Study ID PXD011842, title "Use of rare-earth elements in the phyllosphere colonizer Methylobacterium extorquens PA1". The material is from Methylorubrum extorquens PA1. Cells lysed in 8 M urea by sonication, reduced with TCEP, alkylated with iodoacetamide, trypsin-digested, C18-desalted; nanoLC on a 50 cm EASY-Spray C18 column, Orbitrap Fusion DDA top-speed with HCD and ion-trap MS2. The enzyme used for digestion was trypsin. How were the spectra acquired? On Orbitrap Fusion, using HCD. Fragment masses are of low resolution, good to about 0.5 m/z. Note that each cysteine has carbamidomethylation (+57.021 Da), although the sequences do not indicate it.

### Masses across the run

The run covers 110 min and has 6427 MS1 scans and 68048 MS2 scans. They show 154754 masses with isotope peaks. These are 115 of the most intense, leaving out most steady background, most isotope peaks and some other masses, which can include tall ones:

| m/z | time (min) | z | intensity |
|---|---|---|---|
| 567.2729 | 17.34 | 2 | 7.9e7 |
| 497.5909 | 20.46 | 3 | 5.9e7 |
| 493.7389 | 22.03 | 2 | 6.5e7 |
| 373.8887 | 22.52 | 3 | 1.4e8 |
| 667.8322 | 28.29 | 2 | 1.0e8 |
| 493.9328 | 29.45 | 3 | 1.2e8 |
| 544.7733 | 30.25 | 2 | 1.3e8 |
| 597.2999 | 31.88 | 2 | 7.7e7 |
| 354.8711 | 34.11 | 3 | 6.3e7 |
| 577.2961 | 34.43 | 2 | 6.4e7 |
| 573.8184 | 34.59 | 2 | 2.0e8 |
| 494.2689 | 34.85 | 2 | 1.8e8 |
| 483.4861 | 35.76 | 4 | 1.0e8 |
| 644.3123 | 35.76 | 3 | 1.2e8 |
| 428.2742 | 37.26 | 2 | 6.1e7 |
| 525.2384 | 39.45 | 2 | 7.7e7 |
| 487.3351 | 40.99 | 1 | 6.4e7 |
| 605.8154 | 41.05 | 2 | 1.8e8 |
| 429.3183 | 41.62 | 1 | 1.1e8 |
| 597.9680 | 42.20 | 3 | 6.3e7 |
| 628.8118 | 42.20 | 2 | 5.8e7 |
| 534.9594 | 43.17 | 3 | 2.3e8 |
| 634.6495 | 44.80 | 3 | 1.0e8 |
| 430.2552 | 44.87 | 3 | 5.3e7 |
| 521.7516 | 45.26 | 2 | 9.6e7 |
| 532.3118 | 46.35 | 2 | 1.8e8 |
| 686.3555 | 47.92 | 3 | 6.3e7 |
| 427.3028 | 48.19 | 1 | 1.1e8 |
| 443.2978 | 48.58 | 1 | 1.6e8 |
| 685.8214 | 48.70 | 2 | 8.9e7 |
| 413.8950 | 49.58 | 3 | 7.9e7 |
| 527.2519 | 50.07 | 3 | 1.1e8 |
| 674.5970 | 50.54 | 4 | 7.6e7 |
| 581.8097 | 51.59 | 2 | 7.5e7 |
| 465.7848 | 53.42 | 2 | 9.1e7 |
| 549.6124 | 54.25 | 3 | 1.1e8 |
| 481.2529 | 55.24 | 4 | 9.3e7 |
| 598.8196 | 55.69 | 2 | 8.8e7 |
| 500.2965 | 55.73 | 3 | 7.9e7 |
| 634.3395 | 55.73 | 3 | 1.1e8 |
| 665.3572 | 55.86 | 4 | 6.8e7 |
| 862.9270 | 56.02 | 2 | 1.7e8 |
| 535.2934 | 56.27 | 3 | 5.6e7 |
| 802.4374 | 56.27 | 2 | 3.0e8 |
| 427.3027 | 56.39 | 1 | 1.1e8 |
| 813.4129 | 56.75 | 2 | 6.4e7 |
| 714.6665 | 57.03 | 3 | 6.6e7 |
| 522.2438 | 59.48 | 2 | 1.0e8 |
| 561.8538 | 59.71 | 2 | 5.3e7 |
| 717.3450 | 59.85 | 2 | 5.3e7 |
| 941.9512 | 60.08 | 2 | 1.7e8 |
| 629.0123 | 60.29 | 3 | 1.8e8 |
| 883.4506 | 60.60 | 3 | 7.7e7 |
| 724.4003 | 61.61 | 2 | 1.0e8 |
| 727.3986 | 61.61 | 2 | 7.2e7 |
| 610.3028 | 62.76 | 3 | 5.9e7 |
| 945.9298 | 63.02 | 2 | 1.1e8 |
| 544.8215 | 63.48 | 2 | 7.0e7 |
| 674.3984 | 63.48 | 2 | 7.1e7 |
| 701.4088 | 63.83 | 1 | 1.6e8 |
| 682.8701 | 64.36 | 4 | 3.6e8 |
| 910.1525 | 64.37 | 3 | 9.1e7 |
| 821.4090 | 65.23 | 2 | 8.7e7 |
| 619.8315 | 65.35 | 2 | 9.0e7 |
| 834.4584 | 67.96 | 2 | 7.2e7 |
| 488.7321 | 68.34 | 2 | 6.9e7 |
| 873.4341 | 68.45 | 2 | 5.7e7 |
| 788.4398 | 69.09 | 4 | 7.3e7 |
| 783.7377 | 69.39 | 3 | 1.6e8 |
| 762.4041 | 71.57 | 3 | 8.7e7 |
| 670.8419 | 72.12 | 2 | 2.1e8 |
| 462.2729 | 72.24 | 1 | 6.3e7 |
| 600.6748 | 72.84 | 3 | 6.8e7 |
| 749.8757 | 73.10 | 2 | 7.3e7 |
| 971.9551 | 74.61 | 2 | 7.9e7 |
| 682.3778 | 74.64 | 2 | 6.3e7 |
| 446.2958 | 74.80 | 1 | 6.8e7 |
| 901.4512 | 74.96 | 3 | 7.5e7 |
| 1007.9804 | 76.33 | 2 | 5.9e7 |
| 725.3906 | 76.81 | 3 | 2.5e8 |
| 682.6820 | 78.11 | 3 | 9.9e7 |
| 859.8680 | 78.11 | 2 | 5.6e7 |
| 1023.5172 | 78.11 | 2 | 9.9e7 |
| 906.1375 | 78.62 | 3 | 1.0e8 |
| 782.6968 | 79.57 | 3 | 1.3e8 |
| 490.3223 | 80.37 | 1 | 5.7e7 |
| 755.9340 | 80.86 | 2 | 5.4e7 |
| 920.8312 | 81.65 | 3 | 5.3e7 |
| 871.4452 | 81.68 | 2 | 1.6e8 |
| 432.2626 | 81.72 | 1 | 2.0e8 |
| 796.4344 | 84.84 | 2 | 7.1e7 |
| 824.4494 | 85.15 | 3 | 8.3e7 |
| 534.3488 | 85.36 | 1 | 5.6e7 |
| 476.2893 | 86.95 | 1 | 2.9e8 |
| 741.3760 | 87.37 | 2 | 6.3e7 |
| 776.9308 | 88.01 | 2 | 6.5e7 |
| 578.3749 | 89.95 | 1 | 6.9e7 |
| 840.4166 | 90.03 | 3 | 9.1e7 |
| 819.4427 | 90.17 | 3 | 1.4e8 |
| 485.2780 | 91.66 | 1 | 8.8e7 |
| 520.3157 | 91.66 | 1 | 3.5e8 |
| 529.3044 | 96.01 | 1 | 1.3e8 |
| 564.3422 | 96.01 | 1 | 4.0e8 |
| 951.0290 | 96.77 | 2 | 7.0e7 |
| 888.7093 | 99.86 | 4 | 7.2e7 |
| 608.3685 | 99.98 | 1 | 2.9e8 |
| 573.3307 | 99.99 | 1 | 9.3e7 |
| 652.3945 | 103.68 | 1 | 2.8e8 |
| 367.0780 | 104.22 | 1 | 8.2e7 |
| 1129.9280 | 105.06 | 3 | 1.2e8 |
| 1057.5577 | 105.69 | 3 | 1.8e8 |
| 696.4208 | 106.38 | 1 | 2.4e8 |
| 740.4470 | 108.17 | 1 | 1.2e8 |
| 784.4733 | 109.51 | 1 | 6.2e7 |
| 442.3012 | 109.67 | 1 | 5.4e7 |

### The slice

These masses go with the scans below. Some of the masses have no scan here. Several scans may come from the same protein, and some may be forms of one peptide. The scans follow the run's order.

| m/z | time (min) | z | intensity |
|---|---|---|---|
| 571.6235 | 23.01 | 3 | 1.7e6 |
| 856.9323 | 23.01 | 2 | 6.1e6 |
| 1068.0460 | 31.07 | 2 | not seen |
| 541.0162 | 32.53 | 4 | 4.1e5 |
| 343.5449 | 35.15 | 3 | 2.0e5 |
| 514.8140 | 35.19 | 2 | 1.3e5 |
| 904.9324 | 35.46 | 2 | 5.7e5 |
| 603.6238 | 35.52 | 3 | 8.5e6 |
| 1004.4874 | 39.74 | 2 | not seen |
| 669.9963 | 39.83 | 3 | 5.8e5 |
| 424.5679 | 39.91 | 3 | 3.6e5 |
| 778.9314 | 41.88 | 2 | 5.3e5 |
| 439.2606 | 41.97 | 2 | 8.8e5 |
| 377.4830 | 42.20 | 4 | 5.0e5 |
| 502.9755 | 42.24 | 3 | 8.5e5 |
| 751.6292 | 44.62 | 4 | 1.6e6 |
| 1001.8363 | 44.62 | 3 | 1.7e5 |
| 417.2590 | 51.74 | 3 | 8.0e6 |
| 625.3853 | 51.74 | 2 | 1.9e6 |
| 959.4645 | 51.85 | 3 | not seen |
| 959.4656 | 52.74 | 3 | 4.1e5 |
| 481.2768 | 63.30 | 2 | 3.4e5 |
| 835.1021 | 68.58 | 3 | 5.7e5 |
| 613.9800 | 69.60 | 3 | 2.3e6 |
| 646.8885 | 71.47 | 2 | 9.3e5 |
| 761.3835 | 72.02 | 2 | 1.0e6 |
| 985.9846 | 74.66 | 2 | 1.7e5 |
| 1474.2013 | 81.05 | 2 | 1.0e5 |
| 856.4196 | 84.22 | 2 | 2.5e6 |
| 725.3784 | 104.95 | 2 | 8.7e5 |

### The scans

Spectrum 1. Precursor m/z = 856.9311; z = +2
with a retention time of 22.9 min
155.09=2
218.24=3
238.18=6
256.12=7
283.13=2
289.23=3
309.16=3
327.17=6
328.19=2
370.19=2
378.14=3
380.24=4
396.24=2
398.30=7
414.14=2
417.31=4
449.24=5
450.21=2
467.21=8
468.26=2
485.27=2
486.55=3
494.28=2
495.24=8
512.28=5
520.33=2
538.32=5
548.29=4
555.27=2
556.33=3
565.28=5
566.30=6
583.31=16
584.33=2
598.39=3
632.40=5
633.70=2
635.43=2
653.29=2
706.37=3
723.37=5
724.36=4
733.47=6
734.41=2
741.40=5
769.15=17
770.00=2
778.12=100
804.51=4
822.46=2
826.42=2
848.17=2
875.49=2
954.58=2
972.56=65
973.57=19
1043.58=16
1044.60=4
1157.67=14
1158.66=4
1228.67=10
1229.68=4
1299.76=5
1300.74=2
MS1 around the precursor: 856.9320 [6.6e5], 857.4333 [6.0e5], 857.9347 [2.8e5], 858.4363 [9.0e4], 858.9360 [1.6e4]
Fragment annotation: y19++ = 778.12, y12+ = 972.56, y12+ 13C = 973.57, y19-H2O++ = 769.15, y13+ = 1043.58, y14+ = 1157.67, y15+ = 1228.67, b6-H2O+ = 467.21, b3+ = 256.12, b3-H2O+ = 238.18, y9+ = 733.47, b7-H2O+ = 538.32, b9+ = 741.40, y16+ = 1299.76, b9-H2O+ = 723.37, y8+ = 632.40, y10+ = 804.51, y13+ 13C = 1044.60, y15+ 13C = 1229.68, y5+ = 417.31, y14+ 13C = 1158.66, b7+ = 556.33, y3+ = 289.23, y2+ = 218.24, y11+ = 875.49, b6+ = 485.27, b8-NH3+ = 653.29, b5-H2O+ = 396.24, y12-H2O+ = 954.58, y9+ 13C = 734.41, y16+ 13C = 1300.74
Hits: {"SAPGTAANAPAATGSAGAAAK": "99%"}
From: DUF2147 domain-containing protein (KEC54_18765, A0AAX3WAI9, Methylorubrum extorquens)

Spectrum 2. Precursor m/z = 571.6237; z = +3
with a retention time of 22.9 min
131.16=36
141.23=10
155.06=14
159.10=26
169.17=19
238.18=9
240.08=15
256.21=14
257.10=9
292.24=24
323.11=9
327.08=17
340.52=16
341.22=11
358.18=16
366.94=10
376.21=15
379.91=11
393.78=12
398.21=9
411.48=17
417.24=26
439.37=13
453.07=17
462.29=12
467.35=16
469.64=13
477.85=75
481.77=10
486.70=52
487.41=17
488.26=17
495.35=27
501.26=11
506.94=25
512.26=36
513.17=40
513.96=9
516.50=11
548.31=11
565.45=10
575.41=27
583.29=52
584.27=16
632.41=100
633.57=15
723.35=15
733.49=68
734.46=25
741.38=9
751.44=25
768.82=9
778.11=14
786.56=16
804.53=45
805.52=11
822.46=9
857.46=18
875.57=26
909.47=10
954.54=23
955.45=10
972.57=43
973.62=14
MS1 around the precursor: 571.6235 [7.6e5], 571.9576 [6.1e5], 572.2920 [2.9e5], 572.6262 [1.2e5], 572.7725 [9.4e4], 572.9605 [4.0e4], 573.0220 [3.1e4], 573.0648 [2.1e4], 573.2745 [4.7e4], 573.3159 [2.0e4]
Same neutral mass as scan 1, in a different charge state and at about the same time. Shared peaks include scan 1's b9+, y5+, y8+, y9+, y10+, y11+, y12+ and y19++.
Fragment annotation: y8+ = 632.41, y12-H2O++ = 477.85, y9+ = 733.49, y12++ = 486.70, y10+ = 804.53, y12+ = 972.57, a2+ = 131.16, y7+ = 575.41, y5+ = 417.24, b2+ = 159.10, y11+ = 875.57, y9+ 13C = 734.46, y6+ = 488.26, y8+ 13C = 633.57, y19++ = 778.11, y12+ 13C = 973.62, b3+ = 256.21, y10+ 13C = 805.52, b11+ = 909.47, b3-H2O+ = 238.18, b9+ = 741.38
Hits: {"SAPGTAANAPAATGSAGAAAK": "99%"}
From: DUF2147 domain-containing protein (KEC54_18765, A0AAX3WAI9, Methylorubrum extorquens)

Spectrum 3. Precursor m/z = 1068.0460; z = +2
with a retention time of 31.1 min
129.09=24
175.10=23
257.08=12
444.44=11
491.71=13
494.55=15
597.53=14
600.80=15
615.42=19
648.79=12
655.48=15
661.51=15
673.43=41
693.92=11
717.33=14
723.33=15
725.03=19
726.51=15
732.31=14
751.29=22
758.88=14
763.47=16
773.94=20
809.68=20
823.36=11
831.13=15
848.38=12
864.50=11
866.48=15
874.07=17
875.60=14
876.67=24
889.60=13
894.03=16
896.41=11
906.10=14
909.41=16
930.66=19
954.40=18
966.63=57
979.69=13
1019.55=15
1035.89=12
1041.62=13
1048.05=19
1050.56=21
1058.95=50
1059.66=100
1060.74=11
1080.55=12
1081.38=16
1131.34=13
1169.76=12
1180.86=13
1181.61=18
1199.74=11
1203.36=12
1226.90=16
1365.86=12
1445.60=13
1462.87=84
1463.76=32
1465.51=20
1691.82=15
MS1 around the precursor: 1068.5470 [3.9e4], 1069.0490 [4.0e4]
Fragment annotation: y15+ = 1462.87, y10+ = 966.63, p-H2O++ = 1058.95, b6+ = 673.43, y15+ 13C = 1463.76, y1+ = 175.10, b10-H2O+ or y11-NH3+ = 1050.56, b8-H2O+ = 809.68, y9+ = 909.41, b12+ = 1226.90, b6-H2O+ = 655.48, y17+ = 1691.82, y6+ = 597.53, y12+ = 1180.86, b11+ = 1169.76, y14+ = 1365.86, b4+ = 444.44
Hits: {"KVTDTQPGQLTGPTNGPNGPR": "90%"}
From: DUF2147 domain-containing protein (KEC54_18765, A0AAX3WAI9, Methylorubrum extorquens)

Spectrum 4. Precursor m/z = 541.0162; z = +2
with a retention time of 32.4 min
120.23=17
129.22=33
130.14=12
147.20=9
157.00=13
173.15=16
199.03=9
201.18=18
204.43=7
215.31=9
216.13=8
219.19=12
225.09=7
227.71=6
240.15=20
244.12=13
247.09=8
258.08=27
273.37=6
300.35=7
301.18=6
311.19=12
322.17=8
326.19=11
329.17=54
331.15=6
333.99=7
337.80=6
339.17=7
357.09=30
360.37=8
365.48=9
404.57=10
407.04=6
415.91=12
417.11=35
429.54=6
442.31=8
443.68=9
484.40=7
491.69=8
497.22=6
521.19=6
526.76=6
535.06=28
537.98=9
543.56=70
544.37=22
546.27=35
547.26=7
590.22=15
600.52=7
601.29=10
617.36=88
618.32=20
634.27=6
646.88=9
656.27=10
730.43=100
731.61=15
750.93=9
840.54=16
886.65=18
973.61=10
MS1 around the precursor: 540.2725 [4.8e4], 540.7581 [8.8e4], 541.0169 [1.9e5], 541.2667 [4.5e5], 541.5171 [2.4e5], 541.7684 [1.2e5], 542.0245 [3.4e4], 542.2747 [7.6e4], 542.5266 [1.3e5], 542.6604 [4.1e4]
Fragment annotation: -
Hits: no peptide assigned

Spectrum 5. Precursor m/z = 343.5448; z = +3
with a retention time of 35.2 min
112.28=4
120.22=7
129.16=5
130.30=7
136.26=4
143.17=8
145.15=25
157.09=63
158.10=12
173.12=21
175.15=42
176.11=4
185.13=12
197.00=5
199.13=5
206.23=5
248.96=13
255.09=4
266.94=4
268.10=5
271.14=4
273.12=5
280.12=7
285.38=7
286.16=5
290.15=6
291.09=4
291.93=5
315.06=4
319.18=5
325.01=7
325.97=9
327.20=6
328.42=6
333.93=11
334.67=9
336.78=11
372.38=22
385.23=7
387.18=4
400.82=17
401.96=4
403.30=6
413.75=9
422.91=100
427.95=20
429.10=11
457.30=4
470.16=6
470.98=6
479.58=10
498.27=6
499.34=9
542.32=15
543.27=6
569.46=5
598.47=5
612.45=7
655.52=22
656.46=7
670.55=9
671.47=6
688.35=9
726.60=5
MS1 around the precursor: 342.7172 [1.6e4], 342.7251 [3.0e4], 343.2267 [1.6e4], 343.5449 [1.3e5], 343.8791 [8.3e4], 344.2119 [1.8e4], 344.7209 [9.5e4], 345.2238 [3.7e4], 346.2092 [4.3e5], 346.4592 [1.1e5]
Fragment annotation: y7++ = 422.91, a2+ or y1-H2O+ = 157.09, y1+ = 175.15, y6++ = 372.38, b8++ = 427.95, y4-NH3+ = 542.32, b2+ = 185.13, y5++ = 336.78, y8++ = 479.58, y7-H2O++ = 413.75, y4++ = 280.12, y4-NH3+ 13C = 543.27, y2+ = 290.15
Hits: {"ALTALIRDR": "99%"}
From: Carbamoyl phosphate synthase small chain (carA, A0AAX3WGI1, Methylorubrum extorquens)

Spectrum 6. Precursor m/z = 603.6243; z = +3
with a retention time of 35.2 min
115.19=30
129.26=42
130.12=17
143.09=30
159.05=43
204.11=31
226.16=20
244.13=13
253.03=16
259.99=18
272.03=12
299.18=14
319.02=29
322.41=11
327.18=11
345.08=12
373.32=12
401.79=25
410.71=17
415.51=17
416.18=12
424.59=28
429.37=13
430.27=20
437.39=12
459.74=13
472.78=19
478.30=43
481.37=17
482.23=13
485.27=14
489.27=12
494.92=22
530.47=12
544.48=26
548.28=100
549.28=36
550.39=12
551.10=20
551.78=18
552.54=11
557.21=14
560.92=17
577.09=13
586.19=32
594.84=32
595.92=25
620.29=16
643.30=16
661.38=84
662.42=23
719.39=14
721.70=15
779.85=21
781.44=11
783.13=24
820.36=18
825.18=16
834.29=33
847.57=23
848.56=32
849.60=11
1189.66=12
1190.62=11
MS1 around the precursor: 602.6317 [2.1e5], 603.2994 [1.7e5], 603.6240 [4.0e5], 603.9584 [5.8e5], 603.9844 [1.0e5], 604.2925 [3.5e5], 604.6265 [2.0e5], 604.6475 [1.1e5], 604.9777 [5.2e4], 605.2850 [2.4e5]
Fragment annotation: y5+ = 548.28, y6+ = 661.38, immonium W = 159.05, y5+ 13C = 549.28, y15++ = 834.29, y2+ = 204.11, b2+ = 143.09, a2+ = 115.19, y7+ = 847.57, y6+ 13C = 662.42, b10-H2O++ = 472.78, b6+ = 620.29, y11+ = 1189.66, y11+ 13C = 1190.62
Hits: {"AAPQHDPSGTWLTQDGK": "99%"}
From: DUF2147 domain-containing protein (KEC54_18765, A0AAX3WAI9, Methylorubrum extorquens)

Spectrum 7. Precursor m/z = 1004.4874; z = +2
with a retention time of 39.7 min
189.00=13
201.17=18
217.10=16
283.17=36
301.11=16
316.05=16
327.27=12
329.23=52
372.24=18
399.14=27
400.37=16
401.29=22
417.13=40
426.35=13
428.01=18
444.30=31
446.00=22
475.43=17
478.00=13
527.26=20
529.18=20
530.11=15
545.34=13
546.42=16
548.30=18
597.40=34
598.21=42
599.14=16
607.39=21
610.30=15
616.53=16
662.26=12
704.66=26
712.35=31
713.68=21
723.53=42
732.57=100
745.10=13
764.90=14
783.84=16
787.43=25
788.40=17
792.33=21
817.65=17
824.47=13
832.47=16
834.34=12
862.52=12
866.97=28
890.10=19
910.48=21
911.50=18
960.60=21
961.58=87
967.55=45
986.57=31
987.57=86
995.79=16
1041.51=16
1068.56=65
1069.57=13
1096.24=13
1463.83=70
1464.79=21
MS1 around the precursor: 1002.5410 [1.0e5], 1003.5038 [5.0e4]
Fragment annotation: y15++ = 732.57, y15+ = 1463.83, y11+ = 1068.56, y3+ = 329.23, y10+ = 967.55, y6+ = 598.21, y15-H2O++ = 723.53, b4+ = 417.13, y4+ = 444.30, y7+ = 712.35, b4-H2O+ = 399.14, y9+ = 910.48, y15+ 13C = 1464.79, b5-H2O+ = 527.26, b2+ = 201.17, y10-H2O++ = 475.43, p-H2O++ = 995.79, b3+ = 316.05, b10+ = 1041.51, y6+ 13C = 599.14, y11+ 13C = 1069.57, y4-H2O+ = 426.35, b5+ = 545.34
Hits: {"VTDTQPGQLTGPTNGPN[+0.9840]GPR": "90%", "VTDTQPGQLTGPTN[+0.9840]GPNGPR": "5%"}
The peaks do not settle the modification site.
From: DUF2147 domain-containing protein (KEC54_18765, A0AAX3WAI9, Methylorubrum extorquens)

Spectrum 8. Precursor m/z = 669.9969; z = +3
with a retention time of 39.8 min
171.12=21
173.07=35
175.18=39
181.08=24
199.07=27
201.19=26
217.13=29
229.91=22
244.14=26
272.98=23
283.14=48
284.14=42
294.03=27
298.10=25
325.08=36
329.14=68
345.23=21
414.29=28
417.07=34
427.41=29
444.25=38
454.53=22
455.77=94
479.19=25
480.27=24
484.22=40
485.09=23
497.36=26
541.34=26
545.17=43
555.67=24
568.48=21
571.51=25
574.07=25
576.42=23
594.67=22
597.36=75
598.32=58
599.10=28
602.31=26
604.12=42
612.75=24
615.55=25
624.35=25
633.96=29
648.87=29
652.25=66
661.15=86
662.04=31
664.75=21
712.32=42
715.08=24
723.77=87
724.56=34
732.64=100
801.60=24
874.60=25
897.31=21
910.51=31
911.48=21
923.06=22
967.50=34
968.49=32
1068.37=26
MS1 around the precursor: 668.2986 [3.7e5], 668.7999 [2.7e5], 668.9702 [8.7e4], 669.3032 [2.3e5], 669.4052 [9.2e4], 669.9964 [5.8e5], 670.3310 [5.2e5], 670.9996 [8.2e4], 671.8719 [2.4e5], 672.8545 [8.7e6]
The same neutral mass as scan 7, in a different charge state and at about the same time. Recurring here: that scan's b4+, b5+, y3+, y4+, y7+, y9+, y10+ and y15++.
Fragment annotation: y15++ = 732.64, y9++ = 455.77, y3+ = 329.14, b5+ = 545.17, y7+ = 712.32, y10++ = 484.22, y1+ = 175.18, y4+ = 444.25, a2+ = 173.07, y10+ = 967.50, b4+ = 417.07, y9+ = 910.51, b13++ = 648.87, y5+ = 541.34, b2+ = 201.19, b3-H2O+ = 298.10, b6-H2O+ = 624.35, y9+ 13C = 911.48
Hits: {"VTDTQPGQLTGPTNGPN[+0.9840]GPR": "95%"}
From: DUF2147 domain-containing protein (KEC54_18765, A0AAX3WAI9, Methylorubrum extorquens)

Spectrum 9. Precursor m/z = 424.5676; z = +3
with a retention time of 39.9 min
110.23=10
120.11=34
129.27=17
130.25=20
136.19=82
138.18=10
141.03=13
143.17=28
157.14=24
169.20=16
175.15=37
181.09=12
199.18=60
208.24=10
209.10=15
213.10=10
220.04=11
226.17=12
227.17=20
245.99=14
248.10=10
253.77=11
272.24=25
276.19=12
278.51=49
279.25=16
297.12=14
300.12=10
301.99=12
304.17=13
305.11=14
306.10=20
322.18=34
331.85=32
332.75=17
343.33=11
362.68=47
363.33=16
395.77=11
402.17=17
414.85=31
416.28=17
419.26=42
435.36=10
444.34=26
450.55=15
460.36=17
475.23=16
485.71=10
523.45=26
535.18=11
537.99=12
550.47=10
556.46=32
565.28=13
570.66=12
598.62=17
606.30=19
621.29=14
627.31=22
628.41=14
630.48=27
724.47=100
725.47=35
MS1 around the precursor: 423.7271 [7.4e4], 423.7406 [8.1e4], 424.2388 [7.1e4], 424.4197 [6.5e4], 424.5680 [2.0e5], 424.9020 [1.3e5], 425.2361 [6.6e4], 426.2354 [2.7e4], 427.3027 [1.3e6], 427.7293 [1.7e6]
Fragment annotation: y6+ = 724.47, immonium Y = 136.19, a2+ = 199.18, y6++ = 362.68, y3+ = 419.26, y1+ = 175.15, y6+ 13C = 725.47, immonium F = 120.11, y2+ = 322.18, y4+ = 556.46, y9++ = 523.45, y7++ = 444.34, y1-H2O+ = 157.14, y5+ = 627.31, b2+ = 227.17, y2-H2O+ = 304.17, immonium H = 110.23
Hits: {"IIGTYPAHPFR": "99%"}
From: prephenate dehydratase (KEC54_01445, A0AAX3WIU9, Methylorubrum extorquens)

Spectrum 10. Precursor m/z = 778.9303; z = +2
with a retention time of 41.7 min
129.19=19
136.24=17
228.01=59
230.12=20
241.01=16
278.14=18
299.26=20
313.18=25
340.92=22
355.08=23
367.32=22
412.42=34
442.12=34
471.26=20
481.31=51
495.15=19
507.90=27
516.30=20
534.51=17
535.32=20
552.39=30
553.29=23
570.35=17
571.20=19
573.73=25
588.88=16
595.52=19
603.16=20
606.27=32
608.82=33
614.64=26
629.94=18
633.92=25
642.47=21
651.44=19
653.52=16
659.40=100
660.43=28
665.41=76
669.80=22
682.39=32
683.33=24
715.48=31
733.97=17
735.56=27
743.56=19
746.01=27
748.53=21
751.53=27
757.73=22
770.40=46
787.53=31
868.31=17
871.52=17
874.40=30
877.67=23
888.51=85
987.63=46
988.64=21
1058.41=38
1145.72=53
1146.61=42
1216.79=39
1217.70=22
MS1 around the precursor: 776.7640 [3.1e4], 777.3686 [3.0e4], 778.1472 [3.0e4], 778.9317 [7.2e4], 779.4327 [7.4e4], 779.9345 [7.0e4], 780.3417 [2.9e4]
Fragment annotation: y5+ = 659.40, y7+ = 888.51, y12++ = 665.41, b3+ = 228.01, y10+ = 1145.72, b6-H2O+ = 481.31, y8+ = 987.63, y10+ 13C = 1146.61, y11+ = 1216.79, y9+ = 1058.41, b5+ = 412.42, y11++ = 608.82, y6+ = 787.53, b7-H2O+ = 552.39, y5+ 13C = 660.43, y10++ = 573.73, a4+ = 313.18, y11+ 13C = 1217.70, y5-NH3+ = 642.47, y8+ 13C = 988.64, a6+ = 471.26, b8-H2O+ = 651.44, b2+ = 129.19, y7-NH3+ = 871.52, b7+ = 570.35
Hits: {"GAVIASAVTKPSNWR": "99%"}
From: Carbamoyl phosphate synthase small chain (carA, A0AAX3WGI1, Methylorubrum extorquens)

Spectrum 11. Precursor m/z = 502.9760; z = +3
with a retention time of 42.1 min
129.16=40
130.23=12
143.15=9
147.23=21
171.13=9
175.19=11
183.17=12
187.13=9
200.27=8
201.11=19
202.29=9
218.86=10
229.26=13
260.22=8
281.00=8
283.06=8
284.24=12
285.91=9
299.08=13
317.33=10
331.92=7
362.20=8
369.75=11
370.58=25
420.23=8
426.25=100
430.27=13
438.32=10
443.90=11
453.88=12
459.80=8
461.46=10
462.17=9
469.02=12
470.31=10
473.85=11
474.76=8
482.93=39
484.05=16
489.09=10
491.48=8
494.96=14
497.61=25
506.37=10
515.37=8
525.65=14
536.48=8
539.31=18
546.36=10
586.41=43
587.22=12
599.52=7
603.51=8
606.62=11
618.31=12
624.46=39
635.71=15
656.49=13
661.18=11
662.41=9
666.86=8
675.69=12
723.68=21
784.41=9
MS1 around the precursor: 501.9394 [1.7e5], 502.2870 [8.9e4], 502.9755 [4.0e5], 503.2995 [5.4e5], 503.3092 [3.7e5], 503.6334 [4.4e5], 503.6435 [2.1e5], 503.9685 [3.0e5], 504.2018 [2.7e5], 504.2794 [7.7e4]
Fragment annotation: b8++ = 426.25, b6+ = 586.41, y1-H2O+ = 129.16, b12++ = 624.46, b9++ = 482.93, y1+ = 147.23, b10++ = 539.31, y4+ = 430.27, y6+ = 656.49, b6+ 13C = 587.22, y8++ = 461.46, y10++ = 546.36, y3+ = 317.33, b7++ = 362.20, y2+ = 260.22
Hits: {"TRASLGHQLILGLK": "99%"}
From: DUF2147 domain-containing protein (KEC54_18765, A0AAX3WAI9, Methylorubrum extorquens)

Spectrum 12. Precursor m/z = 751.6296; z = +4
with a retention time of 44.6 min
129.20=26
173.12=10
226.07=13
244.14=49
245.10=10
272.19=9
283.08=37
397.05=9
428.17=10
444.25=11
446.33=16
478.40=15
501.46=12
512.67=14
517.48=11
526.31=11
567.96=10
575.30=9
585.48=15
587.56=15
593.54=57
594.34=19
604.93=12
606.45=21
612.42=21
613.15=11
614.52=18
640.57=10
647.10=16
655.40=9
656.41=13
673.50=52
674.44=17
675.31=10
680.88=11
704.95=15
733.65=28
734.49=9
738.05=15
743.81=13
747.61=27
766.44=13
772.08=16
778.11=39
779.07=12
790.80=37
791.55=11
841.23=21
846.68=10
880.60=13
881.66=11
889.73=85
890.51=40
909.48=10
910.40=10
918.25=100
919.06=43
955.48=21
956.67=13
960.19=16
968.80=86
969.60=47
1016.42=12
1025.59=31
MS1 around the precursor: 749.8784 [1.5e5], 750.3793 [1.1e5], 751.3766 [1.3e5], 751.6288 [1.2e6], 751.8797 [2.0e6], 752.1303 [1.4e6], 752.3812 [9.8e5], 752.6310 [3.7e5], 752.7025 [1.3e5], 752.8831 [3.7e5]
Fragment annotation: y18++ = 918.25, y19++ = 968.80, y17++ = 889.73, y17+++ = 593.54, b6+ = 673.50, y2+ = 244.14, y23+++ = 778.11, y15++ = 790.80, y14++ = 733.65, y1-H2O+ = 129.20, b9+ = 955.48, y16++ = 841.23, y18+++ or y5-H2O+ = 612.42, b6+ 13C = 674.44, b11++ = 585.48, b9++ = 478.40, b6-NH3+ or y12++ = 656.41, b9+ 13C = 956.67, y2-H2O+ = 226.07, y4+ = 501.46, b4+ = 444.25, b6-H2O+ = 655.40
Hits: {"KVTDTQPGQLTGPTNGPNGPRADAEWAPK": "90%"}
From: DUF2147 domain-containing protein (KEC54_18765, A0AAX3WAI9, Methylorubrum extorquens)

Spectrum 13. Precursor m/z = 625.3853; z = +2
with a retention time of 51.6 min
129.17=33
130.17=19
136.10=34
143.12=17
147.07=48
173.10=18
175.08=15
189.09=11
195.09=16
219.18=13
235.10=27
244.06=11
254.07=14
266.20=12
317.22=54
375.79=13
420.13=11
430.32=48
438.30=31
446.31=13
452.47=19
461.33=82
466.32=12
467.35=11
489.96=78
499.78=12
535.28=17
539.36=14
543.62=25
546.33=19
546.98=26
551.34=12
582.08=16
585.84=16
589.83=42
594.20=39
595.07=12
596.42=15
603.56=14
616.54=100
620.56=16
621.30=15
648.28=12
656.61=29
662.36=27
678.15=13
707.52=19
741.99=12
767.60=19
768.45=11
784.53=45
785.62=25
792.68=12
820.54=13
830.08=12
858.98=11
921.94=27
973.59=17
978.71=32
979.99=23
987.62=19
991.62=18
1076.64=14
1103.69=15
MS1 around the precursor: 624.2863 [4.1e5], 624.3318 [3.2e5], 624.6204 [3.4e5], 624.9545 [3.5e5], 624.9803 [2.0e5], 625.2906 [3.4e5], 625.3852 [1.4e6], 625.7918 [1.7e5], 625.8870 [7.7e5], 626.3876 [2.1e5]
Compared with scan 11, this peptide measures about 257.15 Da lighter. Shared peaks include that scan's y1+, y3+, y4+, y6+ and y8++.
Fragment annotation: p-H2O++ = 616.54, y8++ = 461.33, y9++ = 489.96, y3+ = 317.22, y1+ = 147.07, y4+ = 430.32, y7+ = 784.53, y11++ = 589.83, b6+ = 594.20, y1-H2O+ = 129.17, y9+ = 978.71, a5+ = 438.30, y6+ = 656.61, y5+ = 543.62, y7+ 13C = 785.62, b7+ = 707.52, y7-NH3+ = 767.60, b10-NH3+ = 973.59, b11+ = 1103.69, b3-H2O+ = 254.07, b8+ = 820.54, b6+ 13C = 595.07, b5+ = 466.32, y7-NH3+ 13C = 768.45
Hits: {"ASLGHQLILGLK": "99%"}
From: DUF2147 domain-containing protein (KEC54_18765, A0AAX3WAI9, Methylorubrum extorquens)

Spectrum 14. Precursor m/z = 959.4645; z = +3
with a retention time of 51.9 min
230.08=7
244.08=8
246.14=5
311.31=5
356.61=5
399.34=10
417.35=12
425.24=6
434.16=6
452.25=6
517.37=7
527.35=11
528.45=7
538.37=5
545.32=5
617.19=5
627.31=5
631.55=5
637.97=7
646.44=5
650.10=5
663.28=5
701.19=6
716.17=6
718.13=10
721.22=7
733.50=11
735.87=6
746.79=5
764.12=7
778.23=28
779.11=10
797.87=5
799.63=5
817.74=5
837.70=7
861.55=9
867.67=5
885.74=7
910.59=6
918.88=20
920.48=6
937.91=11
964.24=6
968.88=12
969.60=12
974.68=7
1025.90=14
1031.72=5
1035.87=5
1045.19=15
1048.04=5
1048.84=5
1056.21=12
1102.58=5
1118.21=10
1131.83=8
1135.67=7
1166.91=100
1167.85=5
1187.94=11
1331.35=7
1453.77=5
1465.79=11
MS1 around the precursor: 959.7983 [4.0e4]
Compared with scan 8, this peptide measures about 868.40 Da heavier. Shared peaks include that scan's b4+ and b5+. Shifted by that mass, divided by the ion's charge: scan 8's y10++ to 918.88 (y18++ here), y15++ to 1166.91 (y23++ here).
Fragment annotation: y23++ = 1166.91, y23+++ = 778.23, y18++ = 918.88, y20++ = 1025.90, y19++ = 968.88, b4+ = 417.35, y14++ = 733.50, b5-H2O+ = 527.35, y14+ = 1465.79, y22++ = 1118.21, b4-H2O+ = 399.34, y2+ = 244.08, b5+ = 545.32
Hits: {"VTDTQPGQLTGPTN[+0.9840]GPNGPRADAEWAPK": "80%", "something unlisted": "20%"}
From: DUF2147 domain-containing protein (KEC54_18765, A0AAX3WAI9, Methylorubrum extorquens), if the peptide is right

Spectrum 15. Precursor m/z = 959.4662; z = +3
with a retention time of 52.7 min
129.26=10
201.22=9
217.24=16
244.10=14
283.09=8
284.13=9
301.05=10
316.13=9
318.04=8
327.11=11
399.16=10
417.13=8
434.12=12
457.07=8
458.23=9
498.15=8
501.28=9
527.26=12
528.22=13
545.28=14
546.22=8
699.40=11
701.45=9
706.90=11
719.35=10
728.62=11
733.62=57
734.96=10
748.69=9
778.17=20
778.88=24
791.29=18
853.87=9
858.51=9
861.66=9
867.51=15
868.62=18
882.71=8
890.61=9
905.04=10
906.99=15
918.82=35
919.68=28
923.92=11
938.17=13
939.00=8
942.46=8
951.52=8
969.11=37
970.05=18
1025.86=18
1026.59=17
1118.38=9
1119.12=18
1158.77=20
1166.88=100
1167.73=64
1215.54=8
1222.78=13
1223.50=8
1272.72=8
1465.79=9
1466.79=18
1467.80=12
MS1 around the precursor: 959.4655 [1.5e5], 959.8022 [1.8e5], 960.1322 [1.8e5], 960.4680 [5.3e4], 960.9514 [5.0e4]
Against scan 8, this peptide measures about 868.41 Da heavier. The peaks in common include scan 8's b2+, b4+ and b5+. Moved by the same mass, divided by the ion's charge: that scan's y10++ to 918.82 (y18++ here), y15++ to 1166.88 (y23++ here).
Fragment annotation: y23++ = 1166.88, y14++ = 733.62, y19++ = 969.11, y18++ = 918.82, y23+++ = 778.17, y15++ = 791.29, y20++ = 1025.86, y9-NH3+ = 1026.59, b5+ = 545.28, y2+ = 244.10, b5-NH3+ = 528.22, b5-H2O+ = 527.26, b7+ = 699.40, b15++ = 734.96, b4-H2O+ = 399.16, y22++ = 1118.38, b2+ = 201.22, y6+ = 701.45, y14+ = 1465.79, y4+ = 501.28, b3+ = 316.13, b4+ = 417.13
Hits: {"VTDTQPGQLTGPTN[+0.9840]GPNGPRADAEWAPK": "70%", "VTDTQPGQLTGPTNGPN[+0.9840]GPRADAEWAPK": "20%"}
The peaks do not settle the modification site.
From: DUF2147 domain-containing protein (KEC54_18765, A0AAX3WAI9, Methylorubrum extorquens)

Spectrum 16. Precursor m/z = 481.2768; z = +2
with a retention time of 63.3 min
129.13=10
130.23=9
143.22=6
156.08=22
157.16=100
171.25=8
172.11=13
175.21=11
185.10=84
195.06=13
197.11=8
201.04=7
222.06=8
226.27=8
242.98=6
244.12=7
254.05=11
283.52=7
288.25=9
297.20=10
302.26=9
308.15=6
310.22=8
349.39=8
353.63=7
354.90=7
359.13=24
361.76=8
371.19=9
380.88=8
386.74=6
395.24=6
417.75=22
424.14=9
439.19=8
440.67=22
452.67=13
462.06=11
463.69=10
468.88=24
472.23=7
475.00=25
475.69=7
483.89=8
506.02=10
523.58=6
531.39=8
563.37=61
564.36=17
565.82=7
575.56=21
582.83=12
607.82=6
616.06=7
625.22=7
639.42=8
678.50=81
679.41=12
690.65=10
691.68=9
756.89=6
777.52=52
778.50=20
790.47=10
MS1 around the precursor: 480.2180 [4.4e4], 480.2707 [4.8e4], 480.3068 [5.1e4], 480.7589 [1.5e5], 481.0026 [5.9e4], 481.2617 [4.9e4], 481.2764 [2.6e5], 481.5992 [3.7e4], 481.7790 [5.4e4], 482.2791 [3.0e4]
Fragment annotation: a2+ or y1-H2O+ = 157.16, b2+ = 185.10, y6+ = 678.50, y5+ = 563.37, y7+ = 777.52, y3+ = 359.13, y7+ 13C = 778.50, y5+ 13C = 564.36, y6+ 13C = 679.41, y1+ = 175.21, y2+ = 288.25
Hits: {"ALVDGFALR": "99%"}
From: Molybdopterin molybdenumtransferase (KEC54_15925, A0AAX3WAD9, Methylorubrum extorquens)

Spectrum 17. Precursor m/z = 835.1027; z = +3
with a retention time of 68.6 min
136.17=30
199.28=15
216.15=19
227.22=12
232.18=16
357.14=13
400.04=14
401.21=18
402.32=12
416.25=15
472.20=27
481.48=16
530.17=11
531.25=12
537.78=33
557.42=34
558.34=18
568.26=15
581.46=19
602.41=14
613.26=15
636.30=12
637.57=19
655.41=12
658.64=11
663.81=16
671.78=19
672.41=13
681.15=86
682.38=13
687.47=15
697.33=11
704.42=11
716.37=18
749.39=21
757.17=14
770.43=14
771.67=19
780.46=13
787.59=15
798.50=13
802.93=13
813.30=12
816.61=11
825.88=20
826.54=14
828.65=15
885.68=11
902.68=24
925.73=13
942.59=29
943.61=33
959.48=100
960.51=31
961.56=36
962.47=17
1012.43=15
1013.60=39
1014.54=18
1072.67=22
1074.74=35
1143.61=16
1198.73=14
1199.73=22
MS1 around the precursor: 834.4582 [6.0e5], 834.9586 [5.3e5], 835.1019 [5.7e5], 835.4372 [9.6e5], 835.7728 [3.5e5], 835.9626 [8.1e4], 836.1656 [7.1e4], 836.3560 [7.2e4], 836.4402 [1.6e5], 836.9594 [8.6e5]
Fragment annotation: -
Hits: unidentified

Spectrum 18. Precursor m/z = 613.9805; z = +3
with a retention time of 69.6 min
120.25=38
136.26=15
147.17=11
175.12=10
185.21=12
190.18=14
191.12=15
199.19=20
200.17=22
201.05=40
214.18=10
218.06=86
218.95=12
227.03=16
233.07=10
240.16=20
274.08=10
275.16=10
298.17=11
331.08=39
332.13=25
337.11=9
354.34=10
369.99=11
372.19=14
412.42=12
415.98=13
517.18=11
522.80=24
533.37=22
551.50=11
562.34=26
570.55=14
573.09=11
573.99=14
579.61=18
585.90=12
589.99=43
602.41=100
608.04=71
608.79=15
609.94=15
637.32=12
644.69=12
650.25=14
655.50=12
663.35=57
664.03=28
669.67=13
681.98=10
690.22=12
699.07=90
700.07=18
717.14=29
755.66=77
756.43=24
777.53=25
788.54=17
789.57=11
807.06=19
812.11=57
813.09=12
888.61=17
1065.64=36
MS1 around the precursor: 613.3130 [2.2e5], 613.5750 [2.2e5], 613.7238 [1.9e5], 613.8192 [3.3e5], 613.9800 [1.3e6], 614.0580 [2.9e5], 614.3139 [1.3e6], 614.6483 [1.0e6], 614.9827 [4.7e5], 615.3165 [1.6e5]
Fragment annotation: y11++ = 699.07, b2+ = 218.06, y12++ = 755.66, p-H2O+++ = 608.04, y10++ = 663.35, y13++ = 812.11, y9++ = 589.99, b3+ = 331.08, immonium F = 120.25, y8+ = 1065.64, y4+ = 562.34, y6+ = 777.53, y8++ = 533.37, y1+ = 147.17
Hits: {"GCLIAFLCQSQTWKK": "99%"}
From: DUF2147 domain-containing protein (KEC54_18765, A0AAX3WAI9, Methylorubrum extorquens)

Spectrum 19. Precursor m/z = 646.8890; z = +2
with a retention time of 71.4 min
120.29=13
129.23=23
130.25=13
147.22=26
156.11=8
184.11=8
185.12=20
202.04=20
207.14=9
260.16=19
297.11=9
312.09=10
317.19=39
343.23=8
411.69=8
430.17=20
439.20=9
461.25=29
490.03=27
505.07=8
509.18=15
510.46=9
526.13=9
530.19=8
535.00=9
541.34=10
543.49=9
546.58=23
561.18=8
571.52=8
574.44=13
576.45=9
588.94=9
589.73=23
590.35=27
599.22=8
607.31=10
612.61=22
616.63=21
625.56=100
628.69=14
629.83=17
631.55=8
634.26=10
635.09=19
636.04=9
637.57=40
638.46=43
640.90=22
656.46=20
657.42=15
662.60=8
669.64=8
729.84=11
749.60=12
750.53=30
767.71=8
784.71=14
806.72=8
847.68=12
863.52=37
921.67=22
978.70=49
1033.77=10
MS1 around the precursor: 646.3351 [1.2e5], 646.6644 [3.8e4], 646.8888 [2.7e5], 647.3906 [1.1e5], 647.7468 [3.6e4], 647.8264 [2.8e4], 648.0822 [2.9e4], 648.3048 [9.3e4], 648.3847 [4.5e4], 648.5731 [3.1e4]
Against scan 13, this peptide measures about 43.01 Da heavier. Recurring here: scan 13's y1+, y3+, y4+, y5+, y6+, y7+, y9+ and y9++. Shifted by that mass: that scan's b5+ to 509.18, b7+ to 750.53, b8+ to 863.52.
Fragment annotation: y9+ = 978.70, y3+ = 317.19, b8+ = 863.52, b7+ = 750.53, y9++ = 490.03, y1+ = 147.22, y10++ = 546.58, y1-H2O+ = 129.23, y8+ = 921.67, b2+ = 202.04, y6+ = 656.46, y4+ = 430.17, y2+ = 260.16, b5+ = 509.18, y7+ = 784.71, b10+ = 1033.77, y5+ = 543.49, b3-H2O+ = 297.11, b2-H2O+ = 184.11
Hits: {"[+43.0058]-ASLGHQLILGLK": "85%", "something unlisted": "15%"}
From: DUF2147 domain-containing protein (KEC54_18765, A0AAX3WAI9, Methylorubrum extorquens)

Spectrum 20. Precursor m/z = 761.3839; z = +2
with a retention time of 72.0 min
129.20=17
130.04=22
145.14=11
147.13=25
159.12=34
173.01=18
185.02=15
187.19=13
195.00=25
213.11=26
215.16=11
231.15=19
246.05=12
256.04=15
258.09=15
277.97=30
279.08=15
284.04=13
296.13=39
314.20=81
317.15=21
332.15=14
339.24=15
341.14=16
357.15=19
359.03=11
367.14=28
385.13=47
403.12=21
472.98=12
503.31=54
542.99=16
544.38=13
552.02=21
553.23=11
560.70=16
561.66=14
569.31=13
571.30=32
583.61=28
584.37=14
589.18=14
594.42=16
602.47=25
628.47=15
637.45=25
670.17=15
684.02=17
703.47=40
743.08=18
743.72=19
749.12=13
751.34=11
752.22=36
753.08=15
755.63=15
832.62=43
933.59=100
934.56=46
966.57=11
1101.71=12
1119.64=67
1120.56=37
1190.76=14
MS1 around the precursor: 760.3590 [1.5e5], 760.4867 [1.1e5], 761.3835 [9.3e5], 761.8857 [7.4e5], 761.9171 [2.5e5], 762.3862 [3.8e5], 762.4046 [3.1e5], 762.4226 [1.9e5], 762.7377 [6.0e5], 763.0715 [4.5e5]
Fragment annotation: y8+ = 933.59, b3-H2O+ = 314.20, y9+ = 1119.64, y4+ = 503.31, b4-H2O+ = 385.13, y8+ 13C = 934.56, y7+ = 832.62, y6+ = 703.47, y9+ 13C = 1120.56, p-H2O++ = 752.22, immonium W = 159.12, b5-H2O+ = 571.30, b2-H2O+ = 213.11, y1+ = 147.13, y5+ = 602.47, y3+ = 317.15, b4+ = 403.12, b2+ = 231.15, y1-H2O+ = 129.20, y10+ = 1190.76, b3+ = 332.15, b5+ = 589.18
Hits: {"ETTAWTETVWAVK": "99%"}
From: Carbamoyl phosphate synthase small chain (carA, A0AAX3WGI1, Methylorubrum extorquens)

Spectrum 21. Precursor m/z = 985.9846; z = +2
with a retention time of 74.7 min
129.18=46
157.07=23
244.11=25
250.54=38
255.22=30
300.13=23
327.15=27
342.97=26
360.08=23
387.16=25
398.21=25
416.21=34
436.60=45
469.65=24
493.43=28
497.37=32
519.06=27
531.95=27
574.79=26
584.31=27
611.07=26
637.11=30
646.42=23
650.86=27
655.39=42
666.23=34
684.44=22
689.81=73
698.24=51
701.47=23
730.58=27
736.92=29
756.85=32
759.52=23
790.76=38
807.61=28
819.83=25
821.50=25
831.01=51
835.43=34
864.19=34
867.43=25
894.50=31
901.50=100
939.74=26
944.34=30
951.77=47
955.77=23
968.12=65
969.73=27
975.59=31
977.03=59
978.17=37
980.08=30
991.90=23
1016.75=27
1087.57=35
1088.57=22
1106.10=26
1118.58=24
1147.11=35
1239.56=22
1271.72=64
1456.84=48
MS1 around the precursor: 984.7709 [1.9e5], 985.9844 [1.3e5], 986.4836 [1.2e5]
Fragment annotation: y8+ = 901.50, y12+ = 1271.72, p-H2O++ = 977.03, y14+ = 1456.84, y10+ = 1087.57, b5+ = 416.21, b6-H2O+ = 497.37, b4-H2O+ = 327.15, b10-NH3+ = 867.43, b5-H2O+ = 398.21, y1-H2O+ = 157.07, y10+ 13C = 1088.57
Hits: {"SAADAVNAALADPDAVMVNR": "90%"}
From: Molybdopterin molybdenumtransferase (KEC54_15925, A0AAX3WAD9, Methylorubrum extorquens)

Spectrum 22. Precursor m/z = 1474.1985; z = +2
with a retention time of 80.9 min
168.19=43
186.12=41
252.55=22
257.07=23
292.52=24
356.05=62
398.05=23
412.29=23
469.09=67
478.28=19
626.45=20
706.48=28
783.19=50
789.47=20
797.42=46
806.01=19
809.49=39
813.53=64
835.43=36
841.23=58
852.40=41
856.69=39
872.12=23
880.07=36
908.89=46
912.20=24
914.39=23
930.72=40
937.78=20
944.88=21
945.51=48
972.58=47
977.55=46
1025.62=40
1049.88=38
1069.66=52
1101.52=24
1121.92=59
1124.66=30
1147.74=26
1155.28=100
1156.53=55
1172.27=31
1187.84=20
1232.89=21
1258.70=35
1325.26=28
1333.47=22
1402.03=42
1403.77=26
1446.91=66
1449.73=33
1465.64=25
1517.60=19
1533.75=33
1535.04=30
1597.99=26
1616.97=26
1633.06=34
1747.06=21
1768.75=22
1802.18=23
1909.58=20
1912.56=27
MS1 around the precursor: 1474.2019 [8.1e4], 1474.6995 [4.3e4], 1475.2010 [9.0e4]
Fragment annotation: y19++ = 1121.92, b6+ = 706.48, y15+ = 1747.06, b16++ or y8+ = 944.88
Hits: {"IYNAEDGKFYDVTVWSDEPEELTVK": "60%", "something unlisted": "40%"}
From: DUF2147 domain-containing protein (KEC54_18765, A0AAX3WAI9, Methylorubrum extorquens), if the peptide is right

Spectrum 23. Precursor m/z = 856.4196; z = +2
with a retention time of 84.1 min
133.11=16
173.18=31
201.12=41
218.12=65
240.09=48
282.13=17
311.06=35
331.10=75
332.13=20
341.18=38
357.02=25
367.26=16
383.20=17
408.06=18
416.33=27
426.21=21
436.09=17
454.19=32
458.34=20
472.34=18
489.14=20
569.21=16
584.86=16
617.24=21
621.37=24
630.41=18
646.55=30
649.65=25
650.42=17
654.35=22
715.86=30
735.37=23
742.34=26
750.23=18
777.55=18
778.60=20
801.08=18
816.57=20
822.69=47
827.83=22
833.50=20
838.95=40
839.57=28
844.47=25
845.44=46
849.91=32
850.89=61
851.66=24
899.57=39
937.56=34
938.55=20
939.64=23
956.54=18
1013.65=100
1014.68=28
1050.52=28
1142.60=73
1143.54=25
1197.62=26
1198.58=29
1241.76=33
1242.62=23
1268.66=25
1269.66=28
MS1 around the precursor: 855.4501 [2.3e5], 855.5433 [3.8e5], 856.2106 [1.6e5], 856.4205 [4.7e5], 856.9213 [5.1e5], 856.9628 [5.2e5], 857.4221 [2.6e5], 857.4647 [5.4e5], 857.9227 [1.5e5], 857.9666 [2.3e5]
Compared with scan 18, the neutral mass is about 128.10 Da lighter. Recurring here: that scan's b2+ and b3+. Moved by the same mass: scan 18's y8+ to 937.56 (y7+ here).
Fragment annotation: b3+ = 331.10, b2+ = 218.12, y7+ = 937.56, y8+ = 1050.52, a4+ or y3-H2O+ = 416.33, y9+ = 1197.62, y10+ = 1268.66, b4-H2O+ = 426.21, y7+ 13C = 938.55, y6+ = 777.55
Hits: {"GCLIAFLCQSQTWK": "90%"}
From: DUF2147 domain-containing protein (KEC54_18765, A0AAX3WAI9, Methylorubrum extorquens)

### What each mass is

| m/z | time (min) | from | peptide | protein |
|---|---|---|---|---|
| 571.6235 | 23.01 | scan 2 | SAPGTAANAPAATGSAGAAAK | DUF2147 domain-containing protein (A0AAX3WAI9) |
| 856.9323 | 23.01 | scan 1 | SAPGTAANAPAATGSAGAAAK | DUF2147 domain-containing protein (A0AAX3WAI9) |
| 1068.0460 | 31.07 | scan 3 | KVTDTQPGQLTGPTNGPNGPR | DUF2147 domain-containing protein (A0AAX3WAI9) |
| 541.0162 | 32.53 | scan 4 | unlabelled | - |
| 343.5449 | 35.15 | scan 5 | ALTALIRDR | carA |
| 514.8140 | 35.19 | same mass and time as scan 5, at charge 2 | ALTALIRDR | carA |
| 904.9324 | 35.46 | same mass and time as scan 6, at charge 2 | AAPQHDPSGTWLTQDGK | DUF2147 domain-containing protein (A0AAX3WAI9) |
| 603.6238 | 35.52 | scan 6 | AAPQHDPSGTWLTQDGK | DUF2147 domain-containing protein (A0AAX3WAI9) |
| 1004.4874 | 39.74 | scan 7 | VTDTQPGQLTGPTNGPN[+0.9840]GPR (site uncertain) | DUF2147 domain-containing protein (A0AAX3WAI9) |
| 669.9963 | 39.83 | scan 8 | VTDTQPGQLTGPTNGPN[+0.9840]GPR | DUF2147 domain-containing protein (A0AAX3WAI9) |
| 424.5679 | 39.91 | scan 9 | IIGTYPAHPFR | prephenate dehydratase (A0AAX3WIU9) |
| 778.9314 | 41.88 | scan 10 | GAVIASAVTKPSNWR | carA |
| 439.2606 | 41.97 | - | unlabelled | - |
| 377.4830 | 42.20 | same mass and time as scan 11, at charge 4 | TRASLGHQLILGLK | DUF2147 domain-containing protein (A0AAX3WAI9) |
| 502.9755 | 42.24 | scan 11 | TRASLGHQLILGLK | DUF2147 domain-containing protein (A0AAX3WAI9) |
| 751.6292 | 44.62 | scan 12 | KVTDTQPGQLTGPTNGPNGPRADAEWAPK | DUF2147 domain-containing protein (A0AAX3WAI9) |
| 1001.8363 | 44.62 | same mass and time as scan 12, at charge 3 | KVTDTQPGQLTGPTNGPNGPRADAEWAPK | DUF2147 domain-containing protein (A0AAX3WAI9) |
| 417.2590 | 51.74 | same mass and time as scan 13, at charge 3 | ASLGHQLILGLK | DUF2147 domain-containing protein (A0AAX3WAI9) |
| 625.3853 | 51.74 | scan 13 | ASLGHQLILGLK | DUF2147 domain-containing protein (A0AAX3WAI9) |
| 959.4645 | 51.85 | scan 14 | VTDTQPGQLTGPTN[+0.9840]GPNGPRADAEWAPK (uncertain) | DUF2147 domain-containing protein (A0AAX3WAI9), if the peptide is right |
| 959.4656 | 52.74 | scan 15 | VTDTQPGQLTGPTN[+0.9840]GPNGPRADAEWAPK (site uncertain) | DUF2147 domain-containing protein (A0AAX3WAI9) |
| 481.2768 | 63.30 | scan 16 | ALVDGFALR | Molybdopterin molybdenumtransferase (A0AAX3WAD9) |
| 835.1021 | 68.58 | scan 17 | unlabelled | - |
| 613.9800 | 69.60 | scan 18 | GCLIAFLCQSQTWKK | DUF2147 domain-containing protein (A0AAX3WAI9) |
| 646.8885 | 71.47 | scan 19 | [+43.0058]-ASLGHQLILGLK | DUF2147 domain-containing protein (A0AAX3WAI9) |
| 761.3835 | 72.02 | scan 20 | ETTAWTETVWAVK | carA |
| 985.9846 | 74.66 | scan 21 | SAADAVNAALADPDAVMVNR | Molybdopterin molybdenumtransferase (A0AAX3WAD9) |
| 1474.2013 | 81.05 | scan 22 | IYNAEDGKFYDVTVWSDEPEELTVK (uncertain) | DUF2147 domain-containing protein (A0AAX3WAI9), if the peptide is right |
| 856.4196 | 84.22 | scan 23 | GCLIAFLCQSQTWK | DUF2147 domain-containing protein (A0AAX3WAI9) |
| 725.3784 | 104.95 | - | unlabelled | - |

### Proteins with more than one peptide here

- Scans 1, 2, 3, 6, 7, 8, 11, 12, 13, 15, 18, 19 and 23: 10 peptides of DUF2147 domain-containing protein (KEC54_18765, A0AAX3WAI9, Methylorubrum extorquens). These scans cover residues 39-55, 100-113 and 149-212 of its 229 residues. Scans 14 and 22 may belong here too.
- Scans 5, 10 and 20: 3 peptides of Carbamoyl phosphate synthase small chain (carA, A0AAX3WGI1, Methylorubrum extorquens). These scans cover residues 111-125, 149-157 and 200-212 of its 416 residues.
- Scans 16 and 21: 2 peptides of Molybdopterin molybdenumtransferase (KEC54_15925, A0AAX3WAD9, Methylorubrum extorquens). These scans cover residues 75-83 and 531-550 of its 658 residues.